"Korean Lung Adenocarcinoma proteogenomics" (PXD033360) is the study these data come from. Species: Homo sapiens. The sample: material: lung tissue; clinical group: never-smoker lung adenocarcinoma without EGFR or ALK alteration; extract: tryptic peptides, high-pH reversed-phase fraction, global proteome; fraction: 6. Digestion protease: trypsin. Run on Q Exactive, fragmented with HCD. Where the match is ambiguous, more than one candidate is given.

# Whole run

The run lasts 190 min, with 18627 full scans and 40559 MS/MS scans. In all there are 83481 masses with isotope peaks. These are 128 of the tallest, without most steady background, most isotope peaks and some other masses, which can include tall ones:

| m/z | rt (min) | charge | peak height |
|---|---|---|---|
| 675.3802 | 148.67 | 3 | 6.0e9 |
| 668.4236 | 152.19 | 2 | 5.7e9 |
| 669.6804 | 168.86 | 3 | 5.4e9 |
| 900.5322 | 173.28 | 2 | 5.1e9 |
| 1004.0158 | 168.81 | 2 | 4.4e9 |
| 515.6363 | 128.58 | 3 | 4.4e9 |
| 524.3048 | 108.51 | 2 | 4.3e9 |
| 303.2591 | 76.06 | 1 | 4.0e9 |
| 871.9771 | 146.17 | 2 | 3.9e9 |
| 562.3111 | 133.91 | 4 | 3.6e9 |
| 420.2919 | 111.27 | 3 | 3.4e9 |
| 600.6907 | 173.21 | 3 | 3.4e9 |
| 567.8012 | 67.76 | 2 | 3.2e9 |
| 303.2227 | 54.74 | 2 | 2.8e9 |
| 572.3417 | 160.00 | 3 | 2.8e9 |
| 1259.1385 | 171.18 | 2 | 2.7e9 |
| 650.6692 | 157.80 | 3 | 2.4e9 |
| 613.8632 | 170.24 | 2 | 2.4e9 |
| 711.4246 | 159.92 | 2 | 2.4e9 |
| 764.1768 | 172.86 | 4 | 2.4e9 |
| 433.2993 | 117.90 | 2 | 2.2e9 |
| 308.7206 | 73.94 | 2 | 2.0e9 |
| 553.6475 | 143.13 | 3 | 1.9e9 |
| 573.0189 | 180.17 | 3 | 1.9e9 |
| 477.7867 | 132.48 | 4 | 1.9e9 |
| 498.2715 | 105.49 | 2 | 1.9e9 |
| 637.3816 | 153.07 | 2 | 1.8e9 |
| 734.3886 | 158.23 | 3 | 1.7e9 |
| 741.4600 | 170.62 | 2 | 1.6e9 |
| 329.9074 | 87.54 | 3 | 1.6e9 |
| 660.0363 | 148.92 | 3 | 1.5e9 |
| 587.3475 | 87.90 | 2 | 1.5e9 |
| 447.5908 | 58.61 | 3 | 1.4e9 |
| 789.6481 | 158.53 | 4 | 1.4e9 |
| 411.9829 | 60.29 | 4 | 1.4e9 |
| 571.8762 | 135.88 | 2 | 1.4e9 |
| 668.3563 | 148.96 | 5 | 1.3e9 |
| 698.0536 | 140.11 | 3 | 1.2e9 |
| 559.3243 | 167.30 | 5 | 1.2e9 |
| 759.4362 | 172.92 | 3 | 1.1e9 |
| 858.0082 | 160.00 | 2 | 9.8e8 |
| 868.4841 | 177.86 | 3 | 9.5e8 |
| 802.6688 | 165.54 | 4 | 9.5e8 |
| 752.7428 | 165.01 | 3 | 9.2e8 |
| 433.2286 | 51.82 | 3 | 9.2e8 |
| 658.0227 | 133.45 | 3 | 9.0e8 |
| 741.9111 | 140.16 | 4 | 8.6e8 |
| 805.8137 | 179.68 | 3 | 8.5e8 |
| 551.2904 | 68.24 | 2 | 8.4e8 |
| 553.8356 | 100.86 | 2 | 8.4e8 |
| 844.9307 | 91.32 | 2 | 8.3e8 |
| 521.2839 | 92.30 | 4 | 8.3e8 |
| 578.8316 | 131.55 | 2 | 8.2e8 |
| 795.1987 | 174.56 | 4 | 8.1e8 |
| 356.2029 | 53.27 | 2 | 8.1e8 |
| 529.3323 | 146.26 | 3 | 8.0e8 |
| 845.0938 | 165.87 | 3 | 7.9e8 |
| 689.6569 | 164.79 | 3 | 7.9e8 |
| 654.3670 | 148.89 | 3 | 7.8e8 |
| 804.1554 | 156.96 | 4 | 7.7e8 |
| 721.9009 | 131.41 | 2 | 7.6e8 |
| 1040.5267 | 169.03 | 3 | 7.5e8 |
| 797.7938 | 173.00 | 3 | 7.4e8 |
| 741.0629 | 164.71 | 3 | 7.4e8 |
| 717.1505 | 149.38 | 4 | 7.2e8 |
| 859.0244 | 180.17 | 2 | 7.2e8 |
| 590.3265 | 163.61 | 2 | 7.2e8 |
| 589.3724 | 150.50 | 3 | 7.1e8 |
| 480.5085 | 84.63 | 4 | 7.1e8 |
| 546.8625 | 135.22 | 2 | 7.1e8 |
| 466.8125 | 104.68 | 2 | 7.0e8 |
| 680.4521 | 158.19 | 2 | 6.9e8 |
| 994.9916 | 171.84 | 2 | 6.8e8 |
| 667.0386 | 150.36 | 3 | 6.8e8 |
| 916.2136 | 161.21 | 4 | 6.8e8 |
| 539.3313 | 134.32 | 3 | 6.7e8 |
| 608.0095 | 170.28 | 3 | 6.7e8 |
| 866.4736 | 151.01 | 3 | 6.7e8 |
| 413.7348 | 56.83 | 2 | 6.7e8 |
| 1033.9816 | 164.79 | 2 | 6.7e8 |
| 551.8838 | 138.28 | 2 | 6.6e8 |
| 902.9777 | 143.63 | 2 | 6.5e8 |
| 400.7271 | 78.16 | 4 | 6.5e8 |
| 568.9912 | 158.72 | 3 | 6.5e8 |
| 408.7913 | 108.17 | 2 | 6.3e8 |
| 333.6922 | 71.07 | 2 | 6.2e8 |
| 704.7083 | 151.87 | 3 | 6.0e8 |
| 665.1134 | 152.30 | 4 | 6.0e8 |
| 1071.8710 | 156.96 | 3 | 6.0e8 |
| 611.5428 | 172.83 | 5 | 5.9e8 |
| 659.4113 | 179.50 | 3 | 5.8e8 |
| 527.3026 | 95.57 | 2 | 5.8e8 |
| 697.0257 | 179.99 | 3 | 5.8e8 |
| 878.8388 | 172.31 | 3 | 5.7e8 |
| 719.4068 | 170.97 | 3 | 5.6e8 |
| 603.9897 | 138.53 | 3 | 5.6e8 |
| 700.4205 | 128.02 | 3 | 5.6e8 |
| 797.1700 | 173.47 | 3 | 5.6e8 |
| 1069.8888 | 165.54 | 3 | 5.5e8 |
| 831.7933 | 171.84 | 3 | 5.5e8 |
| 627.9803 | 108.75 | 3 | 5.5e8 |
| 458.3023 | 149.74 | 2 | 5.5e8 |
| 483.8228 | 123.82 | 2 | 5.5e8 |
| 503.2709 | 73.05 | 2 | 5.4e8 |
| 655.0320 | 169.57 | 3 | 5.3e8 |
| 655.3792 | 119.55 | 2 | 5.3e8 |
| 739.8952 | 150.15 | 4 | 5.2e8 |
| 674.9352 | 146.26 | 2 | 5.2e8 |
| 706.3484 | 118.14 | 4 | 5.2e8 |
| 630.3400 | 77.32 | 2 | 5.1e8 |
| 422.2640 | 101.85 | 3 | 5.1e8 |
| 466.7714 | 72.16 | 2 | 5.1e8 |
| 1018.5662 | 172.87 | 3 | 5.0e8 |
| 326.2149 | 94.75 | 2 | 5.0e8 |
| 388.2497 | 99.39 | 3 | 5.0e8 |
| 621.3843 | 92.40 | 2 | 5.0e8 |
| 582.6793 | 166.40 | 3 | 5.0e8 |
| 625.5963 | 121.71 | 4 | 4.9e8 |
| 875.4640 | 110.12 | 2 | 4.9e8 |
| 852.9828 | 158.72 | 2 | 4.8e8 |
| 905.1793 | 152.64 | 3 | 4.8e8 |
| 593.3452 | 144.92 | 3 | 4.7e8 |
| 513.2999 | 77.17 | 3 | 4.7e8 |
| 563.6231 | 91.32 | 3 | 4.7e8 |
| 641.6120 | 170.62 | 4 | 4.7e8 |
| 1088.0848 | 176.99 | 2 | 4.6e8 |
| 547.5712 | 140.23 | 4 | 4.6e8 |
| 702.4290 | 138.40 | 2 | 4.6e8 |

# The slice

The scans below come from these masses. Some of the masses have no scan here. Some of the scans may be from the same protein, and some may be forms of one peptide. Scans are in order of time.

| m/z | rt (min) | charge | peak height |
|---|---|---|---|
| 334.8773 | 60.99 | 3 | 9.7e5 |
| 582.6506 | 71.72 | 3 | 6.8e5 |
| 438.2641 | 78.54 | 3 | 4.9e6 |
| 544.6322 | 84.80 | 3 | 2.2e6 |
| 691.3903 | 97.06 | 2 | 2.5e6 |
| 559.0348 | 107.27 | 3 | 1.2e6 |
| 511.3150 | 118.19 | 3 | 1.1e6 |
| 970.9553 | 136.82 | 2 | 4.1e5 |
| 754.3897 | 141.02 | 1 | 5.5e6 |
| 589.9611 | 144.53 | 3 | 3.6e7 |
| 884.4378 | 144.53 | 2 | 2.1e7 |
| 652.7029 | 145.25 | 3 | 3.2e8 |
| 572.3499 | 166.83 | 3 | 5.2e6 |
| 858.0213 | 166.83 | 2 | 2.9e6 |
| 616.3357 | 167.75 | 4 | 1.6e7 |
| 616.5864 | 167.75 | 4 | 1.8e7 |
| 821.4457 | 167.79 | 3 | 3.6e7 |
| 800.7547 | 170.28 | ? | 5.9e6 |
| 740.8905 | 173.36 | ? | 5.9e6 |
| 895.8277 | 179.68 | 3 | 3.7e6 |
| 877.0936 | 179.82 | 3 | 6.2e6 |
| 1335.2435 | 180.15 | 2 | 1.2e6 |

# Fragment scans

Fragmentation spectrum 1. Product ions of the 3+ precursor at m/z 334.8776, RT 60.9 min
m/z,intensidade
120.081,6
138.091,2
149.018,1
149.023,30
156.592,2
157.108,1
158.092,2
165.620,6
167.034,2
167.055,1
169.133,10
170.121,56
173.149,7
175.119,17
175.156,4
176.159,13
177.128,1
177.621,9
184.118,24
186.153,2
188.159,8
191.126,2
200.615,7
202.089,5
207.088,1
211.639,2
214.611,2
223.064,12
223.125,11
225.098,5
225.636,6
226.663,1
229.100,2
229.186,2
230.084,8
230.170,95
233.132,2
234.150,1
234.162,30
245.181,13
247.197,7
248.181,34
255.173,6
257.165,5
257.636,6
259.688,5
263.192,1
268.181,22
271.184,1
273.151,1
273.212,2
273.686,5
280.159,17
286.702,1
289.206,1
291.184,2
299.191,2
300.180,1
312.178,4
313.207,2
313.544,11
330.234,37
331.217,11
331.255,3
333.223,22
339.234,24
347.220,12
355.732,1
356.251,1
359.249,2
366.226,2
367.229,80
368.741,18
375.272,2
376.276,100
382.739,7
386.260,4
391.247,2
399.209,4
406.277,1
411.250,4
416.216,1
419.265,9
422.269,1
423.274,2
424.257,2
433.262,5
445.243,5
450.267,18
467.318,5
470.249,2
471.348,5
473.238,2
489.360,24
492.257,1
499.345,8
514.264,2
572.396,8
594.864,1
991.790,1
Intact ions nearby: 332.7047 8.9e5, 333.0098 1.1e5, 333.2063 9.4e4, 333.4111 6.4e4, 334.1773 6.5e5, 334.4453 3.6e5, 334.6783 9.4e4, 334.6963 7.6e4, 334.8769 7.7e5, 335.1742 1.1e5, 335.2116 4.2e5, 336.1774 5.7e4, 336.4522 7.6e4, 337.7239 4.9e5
Hits: no peptide assigned

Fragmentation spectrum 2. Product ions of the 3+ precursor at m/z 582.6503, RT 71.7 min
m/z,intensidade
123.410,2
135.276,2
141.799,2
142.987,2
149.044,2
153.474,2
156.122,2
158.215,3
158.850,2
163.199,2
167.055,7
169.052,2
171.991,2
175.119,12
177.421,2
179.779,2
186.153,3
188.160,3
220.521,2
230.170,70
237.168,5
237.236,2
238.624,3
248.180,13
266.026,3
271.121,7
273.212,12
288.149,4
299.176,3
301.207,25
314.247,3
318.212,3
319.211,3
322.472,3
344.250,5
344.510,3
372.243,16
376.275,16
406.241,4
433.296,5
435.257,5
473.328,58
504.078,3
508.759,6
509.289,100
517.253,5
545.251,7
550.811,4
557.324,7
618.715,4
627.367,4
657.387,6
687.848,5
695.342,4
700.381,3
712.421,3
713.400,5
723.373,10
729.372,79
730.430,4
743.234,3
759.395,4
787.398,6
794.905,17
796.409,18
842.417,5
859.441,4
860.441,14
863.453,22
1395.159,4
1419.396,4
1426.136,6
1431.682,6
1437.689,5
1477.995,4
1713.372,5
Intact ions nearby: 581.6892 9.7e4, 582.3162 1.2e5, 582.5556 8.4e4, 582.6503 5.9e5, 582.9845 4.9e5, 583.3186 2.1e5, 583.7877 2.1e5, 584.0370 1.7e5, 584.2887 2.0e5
Hits: {"[+229.1629]-AAGQGDMRQEPK[+229.1629]": 0.99}
Peak labels: 230.170 (intact tag), 237.168 (y(2)++), 273.212 (a(1)), 288.149 (int MR), 301.207 (b(1)), 344.250 (a(2)), 372.243 (b(2)), 376.275 (y(1)), 435.257 (y(5)-NH3++), 473.328 (y(2)), 508.759 (b(8)++), 509.289 (y(6)++), 545.251 (int MRQE), 557.324 (b(4)), 687.848 (y(10)++), 712.421 (y(4)-H2O), 713.400 (y(4)-NH3), 723.373 (y(11)++), 729.372 (b(6)), 730.430 (y(4))

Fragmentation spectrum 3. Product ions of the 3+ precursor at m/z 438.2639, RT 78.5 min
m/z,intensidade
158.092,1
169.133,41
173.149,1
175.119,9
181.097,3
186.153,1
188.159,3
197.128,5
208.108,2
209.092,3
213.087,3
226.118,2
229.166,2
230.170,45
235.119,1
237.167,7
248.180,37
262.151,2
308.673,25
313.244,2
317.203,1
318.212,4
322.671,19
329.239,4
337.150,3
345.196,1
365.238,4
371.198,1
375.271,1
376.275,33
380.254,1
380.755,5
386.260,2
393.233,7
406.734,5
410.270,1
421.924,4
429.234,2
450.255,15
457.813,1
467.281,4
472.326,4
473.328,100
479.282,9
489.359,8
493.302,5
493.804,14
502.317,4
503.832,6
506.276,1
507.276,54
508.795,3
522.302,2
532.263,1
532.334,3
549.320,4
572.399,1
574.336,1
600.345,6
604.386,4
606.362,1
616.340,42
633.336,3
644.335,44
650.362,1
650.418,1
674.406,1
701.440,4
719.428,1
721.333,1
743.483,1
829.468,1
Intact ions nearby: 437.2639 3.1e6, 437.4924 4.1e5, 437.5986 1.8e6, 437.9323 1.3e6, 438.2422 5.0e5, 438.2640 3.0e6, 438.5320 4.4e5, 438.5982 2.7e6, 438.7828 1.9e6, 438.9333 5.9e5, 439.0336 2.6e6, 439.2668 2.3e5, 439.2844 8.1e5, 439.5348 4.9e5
Hits: {"[+229.1629]-YGGHPVPK[+229.1629]": 0.99}
Peak labels: 169.133 (int PV-CO), 197.128 (int PV), 230.170 (intact tag), 235.119 (int HP), 237.167 (y(2)++), 322.671 (b(4)++), 365.238 (a(1)), 371.198 (b(5)++), 376.275 (y(1)), 393.233 (b(1)), 450.255 (b(2)), 473.328 (y(2)), 479.282 (a(3)), 507.276 (b(3)), 572.399 (y(3)), 616.340 (a(4)), 644.335 (b(4))

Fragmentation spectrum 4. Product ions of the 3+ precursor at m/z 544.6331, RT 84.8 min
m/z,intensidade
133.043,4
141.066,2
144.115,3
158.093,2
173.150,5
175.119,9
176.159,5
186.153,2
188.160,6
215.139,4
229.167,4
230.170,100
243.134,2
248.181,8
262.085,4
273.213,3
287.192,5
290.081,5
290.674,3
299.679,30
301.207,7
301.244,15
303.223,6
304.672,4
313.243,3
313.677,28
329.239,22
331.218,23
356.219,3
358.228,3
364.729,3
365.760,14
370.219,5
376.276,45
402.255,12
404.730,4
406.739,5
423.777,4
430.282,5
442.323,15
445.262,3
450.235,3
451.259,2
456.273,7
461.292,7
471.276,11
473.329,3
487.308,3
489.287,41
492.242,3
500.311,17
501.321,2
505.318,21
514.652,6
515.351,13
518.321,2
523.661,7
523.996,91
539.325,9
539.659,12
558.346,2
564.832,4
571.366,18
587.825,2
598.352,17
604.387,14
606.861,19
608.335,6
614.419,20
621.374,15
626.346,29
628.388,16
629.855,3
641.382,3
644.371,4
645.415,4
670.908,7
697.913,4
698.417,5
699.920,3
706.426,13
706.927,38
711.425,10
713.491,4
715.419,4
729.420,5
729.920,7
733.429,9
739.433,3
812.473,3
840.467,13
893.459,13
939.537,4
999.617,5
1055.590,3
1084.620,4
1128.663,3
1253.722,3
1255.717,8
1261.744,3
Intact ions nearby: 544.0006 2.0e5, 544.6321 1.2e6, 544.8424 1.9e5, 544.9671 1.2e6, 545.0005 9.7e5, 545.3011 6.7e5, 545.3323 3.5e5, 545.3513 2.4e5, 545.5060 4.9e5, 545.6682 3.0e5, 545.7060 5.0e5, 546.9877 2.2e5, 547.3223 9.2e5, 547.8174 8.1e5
Hits: {"[+229.1629]-ATSHIC[+57.0215]EVEK[+229.1629]": 0.99}
Peak labels: 133.043 (imm(C(cam))), 230.170 (intact tag), 273.213 (a(1)), 301.207 (b(1)), 304.672 (b(4)-H2O++), 313.677 (b(4)++), 370.219 (b(5)++), 376.276 (y(1)), 402.255 (b(2)), 450.235 (b(6)++), 461.292 (a(3)), 471.276 (b(3)-H2O), 487.308 (y(2)-H2O), 489.287 (b(3)), 505.318 (y(2)), 598.352 (a(4)), 604.387 (y(3)), 608.335 (b(4)-H2O), 626.346 (b(4)), 715.419 (y(4)-H2O), 733.429 (y(4)), 739.433 (b(5)), 893.459 (y(5))

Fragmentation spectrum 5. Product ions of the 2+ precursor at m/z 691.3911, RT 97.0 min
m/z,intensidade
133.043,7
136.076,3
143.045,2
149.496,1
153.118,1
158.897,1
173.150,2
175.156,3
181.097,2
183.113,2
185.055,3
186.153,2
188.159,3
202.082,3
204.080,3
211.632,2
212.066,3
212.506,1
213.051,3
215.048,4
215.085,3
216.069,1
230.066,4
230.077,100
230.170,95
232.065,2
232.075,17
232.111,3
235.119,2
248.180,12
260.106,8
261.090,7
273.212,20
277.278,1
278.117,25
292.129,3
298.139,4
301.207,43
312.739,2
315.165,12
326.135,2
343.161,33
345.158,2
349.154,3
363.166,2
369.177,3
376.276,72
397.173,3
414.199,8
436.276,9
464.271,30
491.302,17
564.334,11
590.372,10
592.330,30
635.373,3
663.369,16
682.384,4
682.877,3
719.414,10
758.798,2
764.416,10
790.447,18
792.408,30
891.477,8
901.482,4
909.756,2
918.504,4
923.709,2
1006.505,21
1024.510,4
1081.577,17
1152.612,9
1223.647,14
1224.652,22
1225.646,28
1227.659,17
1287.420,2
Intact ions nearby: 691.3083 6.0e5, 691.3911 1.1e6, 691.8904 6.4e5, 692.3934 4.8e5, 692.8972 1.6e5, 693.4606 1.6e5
Hits: {"[+229.1629]-AYQAEVDK[+229.1629]": 0.99}
Peak labels: 136.076 (imm(Y)), 230.170 (intact tag), 273.212 (a(1)), 292.129 (int YQ), 301.207 (b(1)), 363.166 (int YQA), 376.276 (y(1)), 436.276 (a(2)), 464.271 (b(2)), 491.302 (y(2)), 564.334 (a(3)), 590.372 (y(3)), 592.330 (b(3)), 635.373 (a(4)), 663.369 (b(4)), 682.384 (prec-H2O++), 682.877 (prec-NH3++), 719.414 (y(4)), 764.416 (a(5)), 790.447 (y(5)), 792.408 (b(5)), 891.477 (b(6)), 901.482 (y(6)-NH3), 918.504 (y(6)), 1006.505 (b(7)), 1081.577 (y(7))

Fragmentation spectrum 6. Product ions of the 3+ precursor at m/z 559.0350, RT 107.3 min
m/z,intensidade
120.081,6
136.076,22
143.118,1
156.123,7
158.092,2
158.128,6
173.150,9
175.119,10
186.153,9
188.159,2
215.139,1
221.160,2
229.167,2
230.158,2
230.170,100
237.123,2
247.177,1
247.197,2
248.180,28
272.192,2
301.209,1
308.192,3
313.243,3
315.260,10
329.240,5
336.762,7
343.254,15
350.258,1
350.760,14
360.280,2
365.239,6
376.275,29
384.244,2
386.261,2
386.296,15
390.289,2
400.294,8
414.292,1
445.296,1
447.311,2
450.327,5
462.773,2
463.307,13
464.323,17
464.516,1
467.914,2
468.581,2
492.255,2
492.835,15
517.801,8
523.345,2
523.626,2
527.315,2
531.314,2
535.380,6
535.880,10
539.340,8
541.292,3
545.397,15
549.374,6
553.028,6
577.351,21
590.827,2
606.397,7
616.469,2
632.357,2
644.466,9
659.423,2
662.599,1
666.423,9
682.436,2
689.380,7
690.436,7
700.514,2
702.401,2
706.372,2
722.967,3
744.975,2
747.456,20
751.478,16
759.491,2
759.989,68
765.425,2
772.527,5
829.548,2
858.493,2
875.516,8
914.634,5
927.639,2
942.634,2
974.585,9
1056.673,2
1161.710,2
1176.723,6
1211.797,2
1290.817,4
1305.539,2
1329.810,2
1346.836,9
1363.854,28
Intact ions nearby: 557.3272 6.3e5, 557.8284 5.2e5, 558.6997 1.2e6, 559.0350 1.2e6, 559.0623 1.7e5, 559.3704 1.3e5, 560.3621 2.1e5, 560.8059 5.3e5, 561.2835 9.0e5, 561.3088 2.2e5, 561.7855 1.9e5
Hits: {"[+229.1629]-IK[+229.1629]VQGLNSK[+229.1629] selected as M+1": 0.99}
Peak labels: 230.170 (intact tag), 315.260 (a(1)), 343.254 (b(1)), 350.760 (b(2)++), 376.275 (y(1)), 400.294 (b(3)++), 445.296 (y(2)-H2O), 463.307 (y(2)), 464.323 (b(4)++), 492.835 (b(5)++), 549.374 (b(6)++), 553.028 (prec-NH3+++), 577.351 (y(3)), 606.397 (b(7)++), 666.423 (y(8)++), 690.436 (y(4)), 700.514 (b(2)), 747.456 (y(5)), 858.493 (y(6)-NH3), 875.516 (y(6)), 927.639 (b(4)), 974.585 (y(7)), 1211.797 (b(7))

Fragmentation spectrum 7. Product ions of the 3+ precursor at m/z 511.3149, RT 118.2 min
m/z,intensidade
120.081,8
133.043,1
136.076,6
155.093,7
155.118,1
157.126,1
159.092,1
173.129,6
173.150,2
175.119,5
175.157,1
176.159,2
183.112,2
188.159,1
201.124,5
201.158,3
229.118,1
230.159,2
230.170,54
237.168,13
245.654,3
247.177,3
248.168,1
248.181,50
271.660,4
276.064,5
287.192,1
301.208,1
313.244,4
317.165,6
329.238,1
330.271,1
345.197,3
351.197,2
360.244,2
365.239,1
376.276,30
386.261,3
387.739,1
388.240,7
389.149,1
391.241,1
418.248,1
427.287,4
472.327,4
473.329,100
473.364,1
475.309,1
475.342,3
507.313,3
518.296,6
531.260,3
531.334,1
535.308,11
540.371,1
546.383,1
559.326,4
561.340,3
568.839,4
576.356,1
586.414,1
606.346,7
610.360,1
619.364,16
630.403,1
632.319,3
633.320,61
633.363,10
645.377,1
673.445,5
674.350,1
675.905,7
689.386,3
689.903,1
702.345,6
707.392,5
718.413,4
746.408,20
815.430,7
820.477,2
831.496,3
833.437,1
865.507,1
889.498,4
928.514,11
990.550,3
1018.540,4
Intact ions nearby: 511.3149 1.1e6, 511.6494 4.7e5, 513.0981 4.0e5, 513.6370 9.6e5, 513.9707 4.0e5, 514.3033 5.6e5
Hits: {"K[+229.1629]C[+57.0215]DLISIPK[+229.1629]": 0.90}
Peak labels: 133.043 (imm(C(cam))), 173.129 (int IS-CO), 183.112 (int IS-H2O), 201.124 (int IS), 229.118 (int DL), 230.170 (intact tag), 237.168 (y(2)++), 276.064 (int C[+57.0215]D), 317.165 (b(3)++), 330.271 (a(1)), 376.276 (y(1)), 389.149 (int C[+57.0215]DL), 473.329 (y(2)), 518.296 (b(2)), 586.414 (y(3)), 633.320 (b(3)), 673.445 (y(4)), 718.413 (a(4)), 746.408 (b(4)), 928.514 (b(6)-H2O)

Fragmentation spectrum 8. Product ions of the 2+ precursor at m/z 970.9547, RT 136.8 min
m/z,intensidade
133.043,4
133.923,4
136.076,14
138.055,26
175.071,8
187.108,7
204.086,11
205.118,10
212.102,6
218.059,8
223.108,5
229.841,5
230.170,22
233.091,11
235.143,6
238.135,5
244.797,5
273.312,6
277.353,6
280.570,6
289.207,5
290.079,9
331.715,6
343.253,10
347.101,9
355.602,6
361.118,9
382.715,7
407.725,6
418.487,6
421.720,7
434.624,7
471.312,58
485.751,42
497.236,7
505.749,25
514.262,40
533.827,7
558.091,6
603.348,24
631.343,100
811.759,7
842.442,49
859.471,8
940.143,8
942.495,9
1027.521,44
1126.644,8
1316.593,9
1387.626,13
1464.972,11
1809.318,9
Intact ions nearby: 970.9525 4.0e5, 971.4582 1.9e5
Hits: {"[+229.1629]-IQC[+57.0215]PNQGC[+57.0215]EAVYSSV": 0.99}
Peak labels: 133.043 (imm(C(cam))), 136.076 (imm(Y)), 175.071 (int SS), 187.108 (y(2)-H2O), 205.118 (y(2)), 212.102 (int PN), 218.059 (int GC[+57.0215]), 230.170 (intact tag), 290.079 (int C[+57.0215]E), 343.253 (b(1)), 347.101 (int GC[+57.0215]E), 361.118 (int C[+57.0215]EA), 471.312 (b(2)), 603.348 (a(3)), 631.343 (b(3)), 842.442 (b(5)), 1027.521 (b(7)), 1316.593 (b(9)), 1387.626 (b(10))

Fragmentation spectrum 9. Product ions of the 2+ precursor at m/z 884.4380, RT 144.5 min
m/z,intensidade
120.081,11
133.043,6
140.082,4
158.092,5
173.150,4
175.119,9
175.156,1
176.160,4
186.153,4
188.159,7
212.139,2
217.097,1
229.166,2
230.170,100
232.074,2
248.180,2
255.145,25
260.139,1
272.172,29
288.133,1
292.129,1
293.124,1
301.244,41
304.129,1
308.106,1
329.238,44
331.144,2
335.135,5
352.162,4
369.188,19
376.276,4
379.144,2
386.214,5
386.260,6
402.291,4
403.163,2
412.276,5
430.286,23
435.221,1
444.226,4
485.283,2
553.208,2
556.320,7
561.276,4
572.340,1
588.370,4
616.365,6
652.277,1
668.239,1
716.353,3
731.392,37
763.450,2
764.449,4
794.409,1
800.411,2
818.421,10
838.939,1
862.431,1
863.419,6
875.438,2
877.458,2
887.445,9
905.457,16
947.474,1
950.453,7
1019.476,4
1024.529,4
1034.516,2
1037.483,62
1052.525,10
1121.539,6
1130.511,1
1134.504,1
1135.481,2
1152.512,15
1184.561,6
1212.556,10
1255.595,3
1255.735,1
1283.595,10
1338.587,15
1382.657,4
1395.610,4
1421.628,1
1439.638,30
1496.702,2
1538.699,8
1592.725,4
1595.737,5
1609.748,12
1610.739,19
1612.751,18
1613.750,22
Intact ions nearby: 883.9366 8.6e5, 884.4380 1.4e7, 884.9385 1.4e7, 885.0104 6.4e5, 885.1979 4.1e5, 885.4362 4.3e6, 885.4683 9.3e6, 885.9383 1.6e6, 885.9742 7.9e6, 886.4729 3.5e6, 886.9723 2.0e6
Hits: {"[+229.1629]-VTWDSSFC[+57.0215]AVNPR": 0.99}
Peak labels: 120.081 (imm(F)), 133.043 (imm(C(cam))), 158.092 (y(1)-NH3), 175.119 (y(1)), 230.170 (intact tag), 232.074 (int C[+57.0215]A), 255.145 (y(2)-NH3), 260.139 (int TW-CO), 272.172 (y(2)), 288.133 (int TW), 301.244 (a(1)), 308.106 (int FC[+57.0215]), 329.238 (b(1)), 331.144 (int C[+57.0215]AV), 369.188 (y(3)-NH3), 379.144 (int FC[+57.0215]A), 386.214 (y(3)), 402.291 (a(2)), 403.163 (int TWD), 412.276 (b(2)-H2O), 430.286 (b(2)), 485.283 (y(4)), 556.320 (y(5)), 588.370 (a(3)), 616.365 (b(3)), 716.353 (y(6)), 731.392 (b(4)), 800.411 (b(5)-H2O), 818.421 (b(5)), 863.419 (y(7)), 875.438 (prec-H2O++), 877.458 (a(6)), 887.445 (b(6)-H2O), 905.457 (b(6)), 950.453 (y(8)), 1019.476 (y(9)-H2O), 1024.529 (a(7)), 1034.516 (b(7)-H2O), 1037.483 (y(9)), 1052.525 (b(7)), 1134.504 (y(10)-H2O), 1135.481 (y(10)-NH3), 1152.512 (y(10)), 1184.561 (a(8)), 1212.556 (b(8)), 1255.595 (a(9)), 1283.595 (b(9)), 1338.587 (y(11)), 1382.657 (b(10)), 1421.628 (y(12)-H2O), 1439.638 (y(12)), 1496.702 (b(11))

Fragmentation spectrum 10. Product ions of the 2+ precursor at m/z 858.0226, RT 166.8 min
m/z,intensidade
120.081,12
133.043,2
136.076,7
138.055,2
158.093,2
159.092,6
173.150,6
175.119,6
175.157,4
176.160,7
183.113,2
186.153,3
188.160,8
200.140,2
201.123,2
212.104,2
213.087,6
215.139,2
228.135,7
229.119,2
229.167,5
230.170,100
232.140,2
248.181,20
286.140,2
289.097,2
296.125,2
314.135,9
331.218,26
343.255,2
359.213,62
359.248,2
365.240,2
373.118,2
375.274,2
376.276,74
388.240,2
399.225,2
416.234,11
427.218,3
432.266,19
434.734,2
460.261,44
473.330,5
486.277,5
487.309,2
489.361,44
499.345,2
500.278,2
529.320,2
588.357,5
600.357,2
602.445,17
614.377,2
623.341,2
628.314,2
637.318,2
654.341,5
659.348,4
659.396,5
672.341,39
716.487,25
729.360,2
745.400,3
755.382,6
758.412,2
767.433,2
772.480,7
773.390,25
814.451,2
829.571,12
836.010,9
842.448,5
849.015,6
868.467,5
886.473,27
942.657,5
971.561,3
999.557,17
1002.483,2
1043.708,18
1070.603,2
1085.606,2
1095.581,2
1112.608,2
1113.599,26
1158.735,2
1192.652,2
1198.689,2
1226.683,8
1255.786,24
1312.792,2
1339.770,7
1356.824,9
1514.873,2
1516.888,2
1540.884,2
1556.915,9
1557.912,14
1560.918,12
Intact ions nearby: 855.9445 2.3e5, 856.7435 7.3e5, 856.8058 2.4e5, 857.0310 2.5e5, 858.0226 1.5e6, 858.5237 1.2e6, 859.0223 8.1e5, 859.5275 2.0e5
Hits: {"[+229.1629]-ETPDTLLNILK[+229.1629]": 0.99}
Peak labels: 200.140 (int LN-CO), 213.087 (int PD), 215.139 (int TL), 228.135 (int LN), 230.170 (intact tag), 296.125 (int TPD-H2O), 314.135 (int TPD), 331.218 (a(1)), 359.213 (b(1)), 359.248 (y(1)-NH3), 376.276 (y(1)), 427.218 (int PDTL), 432.266 (a(2)), 460.261 (b(2)), 489.361 (y(2)), 529.320 (a(3)), 602.445 (y(3)), 672.341 (b(4)), 716.487 (y(4)), 755.382 (b(5)-H2O), 773.390 (b(5)), 829.571 (y(5)), 849.015 (prec-H2O++), 868.467 (b(6)-H2O), 886.473 (b(6)), 942.657 (y(6)), 971.561 (a(7)), 999.557 (b(7)), 1043.708 (y(7)), 1085.606 (a(8)), 1095.581 (b(8)-H2O), 1113.599 (b(8)), 1158.735 (y(8)), 1198.689 (a(9)), 1226.683 (b(9)), 1255.786 (y(9)), 1339.770 (b(10)), 1356.824 (y(10))

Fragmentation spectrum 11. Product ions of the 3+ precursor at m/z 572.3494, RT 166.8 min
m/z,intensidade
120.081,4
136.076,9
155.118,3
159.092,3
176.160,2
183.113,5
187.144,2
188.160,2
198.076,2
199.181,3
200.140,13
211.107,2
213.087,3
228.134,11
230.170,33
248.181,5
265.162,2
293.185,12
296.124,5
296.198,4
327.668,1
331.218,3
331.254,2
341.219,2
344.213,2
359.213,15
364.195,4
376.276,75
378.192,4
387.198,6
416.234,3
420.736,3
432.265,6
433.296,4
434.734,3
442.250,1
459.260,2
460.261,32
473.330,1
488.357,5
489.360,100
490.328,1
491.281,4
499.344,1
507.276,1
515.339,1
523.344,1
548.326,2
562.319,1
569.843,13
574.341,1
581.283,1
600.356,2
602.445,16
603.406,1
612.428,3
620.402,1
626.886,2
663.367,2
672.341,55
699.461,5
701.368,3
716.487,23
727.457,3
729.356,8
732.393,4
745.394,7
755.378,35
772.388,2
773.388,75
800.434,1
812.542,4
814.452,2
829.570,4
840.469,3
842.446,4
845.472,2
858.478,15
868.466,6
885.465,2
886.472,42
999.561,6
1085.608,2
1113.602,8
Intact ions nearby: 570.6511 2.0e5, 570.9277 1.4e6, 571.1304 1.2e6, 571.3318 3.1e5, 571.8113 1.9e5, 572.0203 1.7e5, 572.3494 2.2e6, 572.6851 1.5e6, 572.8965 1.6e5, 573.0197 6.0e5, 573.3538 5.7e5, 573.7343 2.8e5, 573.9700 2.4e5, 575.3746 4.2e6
Same neutral mass as scan 10, at another charge and at about the same time. Recurring here: that scan's b(6), b(7), b(8), y(1), y(2), y(3), y(4) and y(5).
Hits: {"[+229.1629]-ETPDTLLNILK[+229.1629]": 0.99}
Peak labels: 200.140 (int LN-CO), 213.087 (int PD), 228.134 (int LN), 230.170 (intact tag), 331.218 (a(1)), 341.219 (int LLN), 359.213 (b(1)), 376.276 (y(1)), 432.265 (a(2)), 442.250 (b(2)-H2O), 460.261 (b(2)), 489.360 (y(2)), 602.445 (y(3)), 672.341 (b(4)), 699.461 (y(4)-NH3), 716.487 (y(4)), 745.394 (a(5)), 755.378 (b(5)-H2O), 773.388 (b(5)), 812.542 (y(5)-NH3), 829.570 (y(5)), 858.478 (a(6)), 868.466 (b(6)-H2O), 886.472 (b(6)), 999.561 (b(7)), 1085.608 (a(8)), 1113.602 (b(8))

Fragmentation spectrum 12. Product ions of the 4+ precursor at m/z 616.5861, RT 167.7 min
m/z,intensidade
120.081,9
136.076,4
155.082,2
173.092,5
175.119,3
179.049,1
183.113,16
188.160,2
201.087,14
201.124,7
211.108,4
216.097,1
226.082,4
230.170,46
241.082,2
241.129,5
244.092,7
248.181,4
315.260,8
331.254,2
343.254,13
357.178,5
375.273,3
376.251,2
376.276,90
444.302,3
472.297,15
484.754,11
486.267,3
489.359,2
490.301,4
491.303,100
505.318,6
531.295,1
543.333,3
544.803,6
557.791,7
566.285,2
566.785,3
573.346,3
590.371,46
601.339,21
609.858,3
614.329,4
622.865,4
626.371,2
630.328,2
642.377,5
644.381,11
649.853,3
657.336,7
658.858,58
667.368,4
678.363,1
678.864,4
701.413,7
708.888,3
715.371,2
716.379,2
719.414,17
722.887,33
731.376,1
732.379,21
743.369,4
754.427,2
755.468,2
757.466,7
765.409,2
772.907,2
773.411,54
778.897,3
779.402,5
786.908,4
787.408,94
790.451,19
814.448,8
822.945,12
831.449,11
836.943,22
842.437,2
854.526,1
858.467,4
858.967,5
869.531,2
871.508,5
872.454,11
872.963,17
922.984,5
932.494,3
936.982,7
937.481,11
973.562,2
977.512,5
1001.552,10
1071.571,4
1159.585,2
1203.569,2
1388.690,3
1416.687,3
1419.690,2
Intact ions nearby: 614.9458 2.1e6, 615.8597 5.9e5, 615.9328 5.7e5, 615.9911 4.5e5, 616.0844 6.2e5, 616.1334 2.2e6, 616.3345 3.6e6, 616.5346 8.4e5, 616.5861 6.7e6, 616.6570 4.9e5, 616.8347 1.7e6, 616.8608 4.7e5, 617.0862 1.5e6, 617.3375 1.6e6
Hits: {"[+229.1629]-LEEMVTRLDQEVAEVDK[+229.1629] selected as M+1": 0.99}
Peak labels: 173.092 (int AE-CO), 183.113 (int VT-H2O), 201.087 (int AE), 201.124 (int VT), 216.097 (int DQ-CO), 230.170 (intact tag), 244.092 (int DQ), 315.260 (a(1)), 343.254 (b(1)), 357.178 (int LDQ), 376.276 (y(1)), 444.302 (a(2)), 472.297 (b(2)), 486.267 (int TRLD), 491.303 (y(2)), 544.803 (b(7)++), 573.346 (a(3)), 590.371 (y(3)), 601.339 (b(3)), 649.853 (b(9)-H2O++), 658.858 (b(9)++), 678.864 (y(10)-H2O++), 719.414 (y(4)), 722.887 (b(10)++), 732.379 (b(4)), 778.897 (b(11)-NH3++), 779.402 (b(11)-NH3++ 13C), 787.408 (b(11)++), 790.451 (y(5)), 831.449 (b(5)), 836.943 (b(12)++), 871.508 (y(6)-H2O), 872.454 (b(13)++), 872.963 (b(13)++ 13C), 922.984 (y(14)-NH3++), 932.494 (b(6)), 936.982 (b(14)++), 937.481 (b(14)++ 13C), 977.512 (b(15)-H2O++), 1071.571 (b(7)-NH3)

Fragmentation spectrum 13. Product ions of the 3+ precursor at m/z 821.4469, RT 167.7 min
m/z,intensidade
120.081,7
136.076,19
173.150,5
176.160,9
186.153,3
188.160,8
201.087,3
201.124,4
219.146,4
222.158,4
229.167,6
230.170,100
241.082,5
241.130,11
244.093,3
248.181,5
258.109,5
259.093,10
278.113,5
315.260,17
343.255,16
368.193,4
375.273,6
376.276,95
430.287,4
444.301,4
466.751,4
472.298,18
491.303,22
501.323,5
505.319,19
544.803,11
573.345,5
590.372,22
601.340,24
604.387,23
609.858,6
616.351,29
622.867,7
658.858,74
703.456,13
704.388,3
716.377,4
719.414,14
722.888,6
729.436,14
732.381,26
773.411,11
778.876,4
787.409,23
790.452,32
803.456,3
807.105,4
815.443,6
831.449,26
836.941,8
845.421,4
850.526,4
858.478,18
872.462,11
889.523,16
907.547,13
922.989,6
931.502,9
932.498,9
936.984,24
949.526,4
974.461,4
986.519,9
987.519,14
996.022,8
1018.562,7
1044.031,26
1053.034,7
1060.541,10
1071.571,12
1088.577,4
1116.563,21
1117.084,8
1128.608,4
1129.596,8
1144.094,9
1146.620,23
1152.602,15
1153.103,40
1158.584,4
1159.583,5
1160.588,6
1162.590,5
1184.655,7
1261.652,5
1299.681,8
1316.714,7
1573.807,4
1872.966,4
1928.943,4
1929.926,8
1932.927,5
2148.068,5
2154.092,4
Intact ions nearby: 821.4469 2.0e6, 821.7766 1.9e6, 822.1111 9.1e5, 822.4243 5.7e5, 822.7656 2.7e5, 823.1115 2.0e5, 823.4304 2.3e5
Hits: {"[+229.1629]-LEEMVTRLDQEVAEVDK[+229.1629]": 0.99}
Peak labels: 201.087 (int AE), 201.124 (int VT), 230.170 (intact tag), 241.082 (int EE-H2O), 244.093 (int DQ), 258.109 (int QE), 259.093 (int EE), 315.260 (a(1)), 343.255 (b(1)), 376.276 (y(1)), 444.301 (a(2)), 472.298 (b(2)), 491.303 (y(2)), 544.803 (b(7)++), 573.345 (a(3)), 590.372 (y(3)), 601.340 (b(3)), 658.858 (b(9)++), 704.388 (a(4)), 719.414 (y(4)), 722.888 (b(10)++), 732.381 (b(4)), 787.409 (b(11)++), 790.452 (y(5)), 803.456 (a(5)), 815.443 (prec-H2O+++), 831.449 (b(5)), 836.941 (b(12)++), 872.462 (b(13)++), 889.523 (y(6)), 922.989 (y(14)-NH3++), 931.502 (y(14)++), 932.498 (b(6)), 936.984 (b(14)++), 986.519 (b(15)++), 996.022 (y(15)++), 1018.562 (y(7)), 1044.031 (b(16)++), 1060.541 (y(16)++), 1071.571 (b(7)-NH3), 1128.608 (y(8)-H2O), 1129.596 (y(8)-NH3), 1146.620 (y(8)), 1184.655 (b(8)-NH3), 1261.652 (y(9)), 1299.681 (b(9)-NH3), 1316.714 (b(9)), 1573.807 (b(11)), 1872.966 (b(14))
Further peaks fit a co-eluting peptide: [+229.1629]-SLADIEEEYNYGFVVEK[+229.1629] [z=3] - 430.287 (b(2)), 501.323 (b(3)), 505.319 (y(2)), 604.387 (y(3)), 616.351 (b(4)), 703.456 (y(4)), 729.436 (b(5)), 850.526 (y(5)), 858.478 (b(6)), 907.547 (y(6)), 987.519 (b(7)), 1116.563 (b(8))

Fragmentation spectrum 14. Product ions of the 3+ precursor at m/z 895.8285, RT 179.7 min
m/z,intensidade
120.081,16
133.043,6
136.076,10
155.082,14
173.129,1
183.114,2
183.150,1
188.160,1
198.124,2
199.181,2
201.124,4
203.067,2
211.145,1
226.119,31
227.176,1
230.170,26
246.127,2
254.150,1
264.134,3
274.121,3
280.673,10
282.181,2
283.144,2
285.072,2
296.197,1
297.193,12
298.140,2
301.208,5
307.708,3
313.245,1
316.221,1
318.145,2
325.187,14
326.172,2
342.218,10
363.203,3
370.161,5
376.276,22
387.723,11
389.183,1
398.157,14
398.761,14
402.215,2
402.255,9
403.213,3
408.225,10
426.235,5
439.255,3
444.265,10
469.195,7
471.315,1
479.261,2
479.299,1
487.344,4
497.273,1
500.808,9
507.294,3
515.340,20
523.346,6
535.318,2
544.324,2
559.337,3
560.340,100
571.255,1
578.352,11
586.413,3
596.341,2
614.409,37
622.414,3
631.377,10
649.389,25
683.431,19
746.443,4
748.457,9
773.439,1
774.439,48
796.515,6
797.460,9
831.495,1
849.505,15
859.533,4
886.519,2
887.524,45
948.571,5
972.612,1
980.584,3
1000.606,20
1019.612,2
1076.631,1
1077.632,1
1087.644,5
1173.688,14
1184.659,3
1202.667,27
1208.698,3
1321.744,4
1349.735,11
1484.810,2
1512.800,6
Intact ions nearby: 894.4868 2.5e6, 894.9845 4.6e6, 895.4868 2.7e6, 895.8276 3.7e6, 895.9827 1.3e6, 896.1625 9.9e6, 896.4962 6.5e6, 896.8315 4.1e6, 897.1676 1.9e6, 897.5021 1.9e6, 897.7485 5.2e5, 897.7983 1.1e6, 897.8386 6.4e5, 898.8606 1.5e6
Hits: {"[+229.1629]-ATLVC[+57.0215]LISDFYPGAVTVAW[+15.9949]K[+229.1629]": 0.90}
Peak labels: 120.081 (imm(F)), 133.043 (imm(C(cam))), 136.076 (imm(Y)), 155.082 (int PG), 173.129 (int IS-CO), 183.114 (int IS-H2O), 199.181 (int LI-CO), 201.124 (int IS), 203.067 (int SD), 226.119 (int PGA), 227.176 (int LI), 230.170 (intact tag), 246.127 (int C[+57.0215]L-CO), 274.121 (int C[+57.0215]L), 301.208 (b(1)), 318.145 (int YPG), 325.187 (int PGAV), 376.276 (y(1)), 389.183 (int YPGA), 402.255 (b(2)), 426.235 (int PGAVT), 487.344 (a(3)), 515.340 (b(3)), 560.340 (y(2)-H2O), 578.352 (y(2)), 586.413 (a(4)), 614.409 (b(4)), 631.377 (y(3)-H2O), 649.389 (y(3)), 746.443 (a(5)), 748.457 (y(4)), 774.439 (b(5)), 831.495 (y(5)-H2O), 849.505 (y(5)), 859.533 (a(6)), 887.524 (b(6)), 948.571 (y(6)), 972.612 (a(7)), 1000.606 (b(7)), 1019.612 (y(7)), 1076.631 (y(8)), 1077.632 (y(8) 13C), 1087.644 (b(8)), 1173.688 (y(9)), 1184.659 (b(9)-H2O), 1202.667 (b(9)), 1321.744 (a(10)), 1349.735 (b(10)), 1484.810 (a(11)), 1512.800 (b(11))

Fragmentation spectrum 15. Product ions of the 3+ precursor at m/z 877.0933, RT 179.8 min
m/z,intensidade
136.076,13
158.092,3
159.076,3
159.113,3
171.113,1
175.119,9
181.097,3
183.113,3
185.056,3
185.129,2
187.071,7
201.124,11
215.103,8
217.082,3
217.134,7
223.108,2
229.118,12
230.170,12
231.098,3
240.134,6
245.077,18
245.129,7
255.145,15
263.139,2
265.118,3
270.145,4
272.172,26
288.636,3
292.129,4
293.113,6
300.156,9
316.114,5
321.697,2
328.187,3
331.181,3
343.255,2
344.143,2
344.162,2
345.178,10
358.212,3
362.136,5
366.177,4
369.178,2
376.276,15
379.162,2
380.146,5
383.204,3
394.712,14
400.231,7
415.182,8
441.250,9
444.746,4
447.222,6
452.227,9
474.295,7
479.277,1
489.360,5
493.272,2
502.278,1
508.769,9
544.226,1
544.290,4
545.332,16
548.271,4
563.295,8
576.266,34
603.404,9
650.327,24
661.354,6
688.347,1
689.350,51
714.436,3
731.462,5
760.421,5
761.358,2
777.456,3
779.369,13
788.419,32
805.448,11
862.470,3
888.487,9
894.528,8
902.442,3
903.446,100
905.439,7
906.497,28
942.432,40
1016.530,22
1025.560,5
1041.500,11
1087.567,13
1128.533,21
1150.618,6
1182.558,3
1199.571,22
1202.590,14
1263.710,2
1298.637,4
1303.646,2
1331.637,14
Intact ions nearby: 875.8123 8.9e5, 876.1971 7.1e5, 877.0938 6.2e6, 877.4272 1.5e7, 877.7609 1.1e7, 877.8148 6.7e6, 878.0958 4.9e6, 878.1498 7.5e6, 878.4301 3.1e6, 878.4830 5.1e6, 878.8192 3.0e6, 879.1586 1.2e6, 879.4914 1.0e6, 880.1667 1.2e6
Hits: {"[+229.1629]-GC[+57.0215]ELVDLADEVASVYQ[+0.9840]SYQPR": 0.99}
Peak labels: 136.076 (imm(Y)), 158.092 (y(1)-NH3), 159.076 (int AS), 171.113 (int VA), 175.119 (y(1)), 185.129 (int LA), 187.071 (int AD), 201.124 (int DL-CO), 215.103 (int VD), 217.082 (int Q[+0.9840]S), 229.118 (int DL), 230.170 (intact tag), 245.077 (int DE), 255.145 (y(2)-NH3), 263.139 (int VY), 265.118 (int YQ[+0.9840]-CO), 272.172 (y(2)), 292.129 (int YQ), 293.113 (int YQ[+0.9840]), 300.156 (int DLA), 316.114 (int ADE), 328.187 (int LVD), 344.143 (int DEV), 362.136 (int YQ[+0.9840]S-H2O), 379.162 (int SYQ), 380.146 (int YQ[+0.9840]S), 383.204 (y(3)-NH3), 400.231 (y(3)), 415.182 (int DLAD), 447.222 (b(2)), 548.271 (a(3)), 563.295 (y(4)), 576.266 (b(3)), 650.327 (y(5)), 661.354 (a(4)), 689.350 (b(4)), 760.421 (a(5)), 761.358 (y(6)-H2O), 779.369 (y(6)), 788.419 (b(5)), 903.446 (b(6)), 942.432 (y(7)), 1016.530 (b(7)), 1041.500 (y(8)), 1087.567 (b(8)), 1128.533 (y(9)), 1199.571 (y(10)), 1202.590 (b(9)), 1298.637 (y(11)), 1303.646 (a(10)), 1331.637 (b(10))

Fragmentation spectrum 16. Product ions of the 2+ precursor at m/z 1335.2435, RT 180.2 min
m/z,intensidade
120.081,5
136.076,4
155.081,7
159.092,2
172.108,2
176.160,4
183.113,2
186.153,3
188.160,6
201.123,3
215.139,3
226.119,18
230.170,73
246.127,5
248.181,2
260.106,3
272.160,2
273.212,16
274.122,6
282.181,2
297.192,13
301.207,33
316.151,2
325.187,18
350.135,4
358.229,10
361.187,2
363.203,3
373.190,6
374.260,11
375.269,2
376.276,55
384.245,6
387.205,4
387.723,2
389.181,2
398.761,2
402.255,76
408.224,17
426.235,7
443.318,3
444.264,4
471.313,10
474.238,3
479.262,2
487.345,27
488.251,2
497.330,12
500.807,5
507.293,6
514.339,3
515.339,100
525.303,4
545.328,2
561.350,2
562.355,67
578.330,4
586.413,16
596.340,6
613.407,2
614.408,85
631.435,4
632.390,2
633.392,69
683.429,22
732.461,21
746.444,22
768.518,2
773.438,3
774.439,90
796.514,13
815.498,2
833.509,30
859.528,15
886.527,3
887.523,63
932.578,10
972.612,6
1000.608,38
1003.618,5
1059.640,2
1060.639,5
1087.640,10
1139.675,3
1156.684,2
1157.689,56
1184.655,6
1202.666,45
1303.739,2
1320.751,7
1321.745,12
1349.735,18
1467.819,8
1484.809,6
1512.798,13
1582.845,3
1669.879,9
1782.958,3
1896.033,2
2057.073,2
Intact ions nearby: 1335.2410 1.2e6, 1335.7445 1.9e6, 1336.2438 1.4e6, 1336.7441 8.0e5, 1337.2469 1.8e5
Against scan 14, this peptide measures about 15.99 Da lighter. The peaks in common include scan 14's b(5), b(6), b(7), b(8), b(9), b(10), b(11) and y(1). Moved by the same mass: scan 14's y(2) to 562.355, y(3) to 633.392, y(4) to 732.461, y(5) to 833.509, y(6) to 932.578.
Hits: {"[+229.1629]-ATLVC[+57.0215]LISDFYPGAVTVAWK[+229.1629]": 0.99}
Peak labels: 120.081 (imm(F)), 136.076 (imm(Y)), 155.081 (int PG), 159.092 (imm(W)), 183.113 (int IS-H2O), 201.123 (int IS), 215.139 (int TL), 226.119 (int PGA), 230.170 (intact tag), 246.127 (int C[+57.0215]L-CO), 260.106 (int VC[+57.0215]), 272.160 (int AVT), 273.212 (a(1)), 274.122 (int C[+57.0215]L), 301.207 (b(1)), 316.151 (int ISD), 325.187 (int PGAV), 350.135 (int SDF), 373.190 (int LVC[+57.0215]), 374.260 (a(2)), 376.276 (y(1)), 384.245 (b(2)-H2O), 387.205 (int C[+57.0215]LI), 389.181 (int YPGA), 402.255 (b(2)), 426.235 (int PGAVT), 474.238 (int TLVC[+57.0215]), 487.345 (a(3)), 497.330 (b(3)-H2O), 515.339 (b(3)), 525.303 (int PGAVTV), 545.328 (y(2)-NH3), 562.355 (y(2)), 586.413 (a(4)), 614.408 (b(4)), 633.392 (y(3)), 732.461 (y(4)), 746.444 (a(5)), 774.439 (b(5)), 815.498 (y(5)-H2O), 833.509 (y(5)), 859.528 (a(6)), 887.523 (b(6)), 932.578 (y(6)), 972.612 (a(7)), 1000.608 (b(7)), 1003.618 (y(7)), 1059.640 (a(8)), 1060.639 (y(8)), 1087.640 (b(8)), 1139.675 (y(9)-H2O), 1157.689 (y(9)), 1184.655 (b(9)-H2O), 1202.666 (b(9)), 1320.751 (y(10)), 1321.745 (a(10)), 1349.735 (b(10)), 1467.819 (y(11)), 1484.809 (a(11)), 1512.798 (b(11)), 1582.845 (y(12)), 1669.879 (y(13)), 1782.958 (y(14)), 1896.033 (y(15))

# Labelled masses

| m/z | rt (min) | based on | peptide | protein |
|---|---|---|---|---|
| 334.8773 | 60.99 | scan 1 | unknown | - |
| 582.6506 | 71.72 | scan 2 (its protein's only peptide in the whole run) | [+229.1629]-AAGQGDMRQEPK[+229.1629] | HMGN5 (rests on one peptide) |
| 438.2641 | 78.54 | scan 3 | [+229.1629]-YGGHPVPK[+229.1629] | FLNC |
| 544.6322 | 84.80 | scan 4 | [+229.1629]-ATSHIC[+57.0215]EVEK[+229.1629] | CLIP2 |
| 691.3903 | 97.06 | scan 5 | [+229.1629]-AYQAEVDK[+229.1629] | CLIP2 |
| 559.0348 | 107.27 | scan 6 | [+229.1629]-IK[+229.1629]VQGLNSK[+229.1629] selected as M+1 | FLNC |
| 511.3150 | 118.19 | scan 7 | K[+229.1629]C[+57.0215]DLISIPK[+229.1629] | CORO1C |
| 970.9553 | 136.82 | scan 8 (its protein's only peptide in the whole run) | [+229.1629]-IQC[+57.0215]PNQGC[+57.0215]EAVYSSV | ZNF512 (rests on one peptide) |
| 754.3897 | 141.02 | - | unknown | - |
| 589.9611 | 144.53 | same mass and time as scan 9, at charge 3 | [+229.1629]-VTWDSSFC[+57.0215]AVNPR | CORO1C |
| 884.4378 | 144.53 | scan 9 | [+229.1629]-VTWDSSFC[+57.0215]AVNPR | CORO1C |
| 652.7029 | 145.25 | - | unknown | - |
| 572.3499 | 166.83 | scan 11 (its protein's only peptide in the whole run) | [+229.1629]-ETPDTLLNILK[+229.1629] | NEK3 (rests on one peptide) |
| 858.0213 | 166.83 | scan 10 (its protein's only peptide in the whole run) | [+229.1629]-ETPDTLLNILK[+229.1629] | NEK3 (rests on one peptide) |
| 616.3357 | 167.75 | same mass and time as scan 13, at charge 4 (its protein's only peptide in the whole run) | [+229.1629]-LEEMVTRLDQEVAEVDK[+229.1629] | TSG101 (rests on one peptide) |
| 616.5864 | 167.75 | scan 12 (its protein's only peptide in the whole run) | [+229.1629]-LEEMVTRLDQEVAEVDK[+229.1629] selected as M+1 | TSG101 (rests on one peptide) |
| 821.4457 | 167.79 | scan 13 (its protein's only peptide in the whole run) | [+229.1629]-LEEMVTRLDQEVAEVDK[+229.1629] | TSG101 (rests on one peptide) |
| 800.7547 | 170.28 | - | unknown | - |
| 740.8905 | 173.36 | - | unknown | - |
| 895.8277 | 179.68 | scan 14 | [+229.1629]-ATLVC[+57.0215]LISDFYPGAVTVAW[+15.9949]K[+229.1629] | Immunoglobulin lambda-1 light chain (P0DOX8) (or a close relative) |
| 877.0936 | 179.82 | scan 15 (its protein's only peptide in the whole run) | [+229.1629]-GC[+57.0215]ELVDLADEVASVYQ[+0.9840]SYQPR | MAVS (rests on one peptide) |
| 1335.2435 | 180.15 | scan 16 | [+229.1629]-ATLVC[+57.0215]LISDFYPGAVTVAWK[+229.1629] | Immunoglobulin lambda-1 light chain (P0DOX8) (or a close relative) |

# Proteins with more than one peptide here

- Scans 3 and 6: 2 peptides of Filamin-C (FLNC, Q14315). These scans cover residues 969-977 and 1230-1237 of its 2725 residues.
- Scans 4 and 5: 2 peptides of CAP-Gly domain-containing linker protein 2 (CLIP2, Q9UDT6). These scans cover residues 385-394 and 573-580 of its 1046 residues.
- Scans 7 and 9: 2 peptides of Coronin-1C (CORO1C, Q9ULV4). These scans cover residues 32-44 and 419-427 of its 474 residues.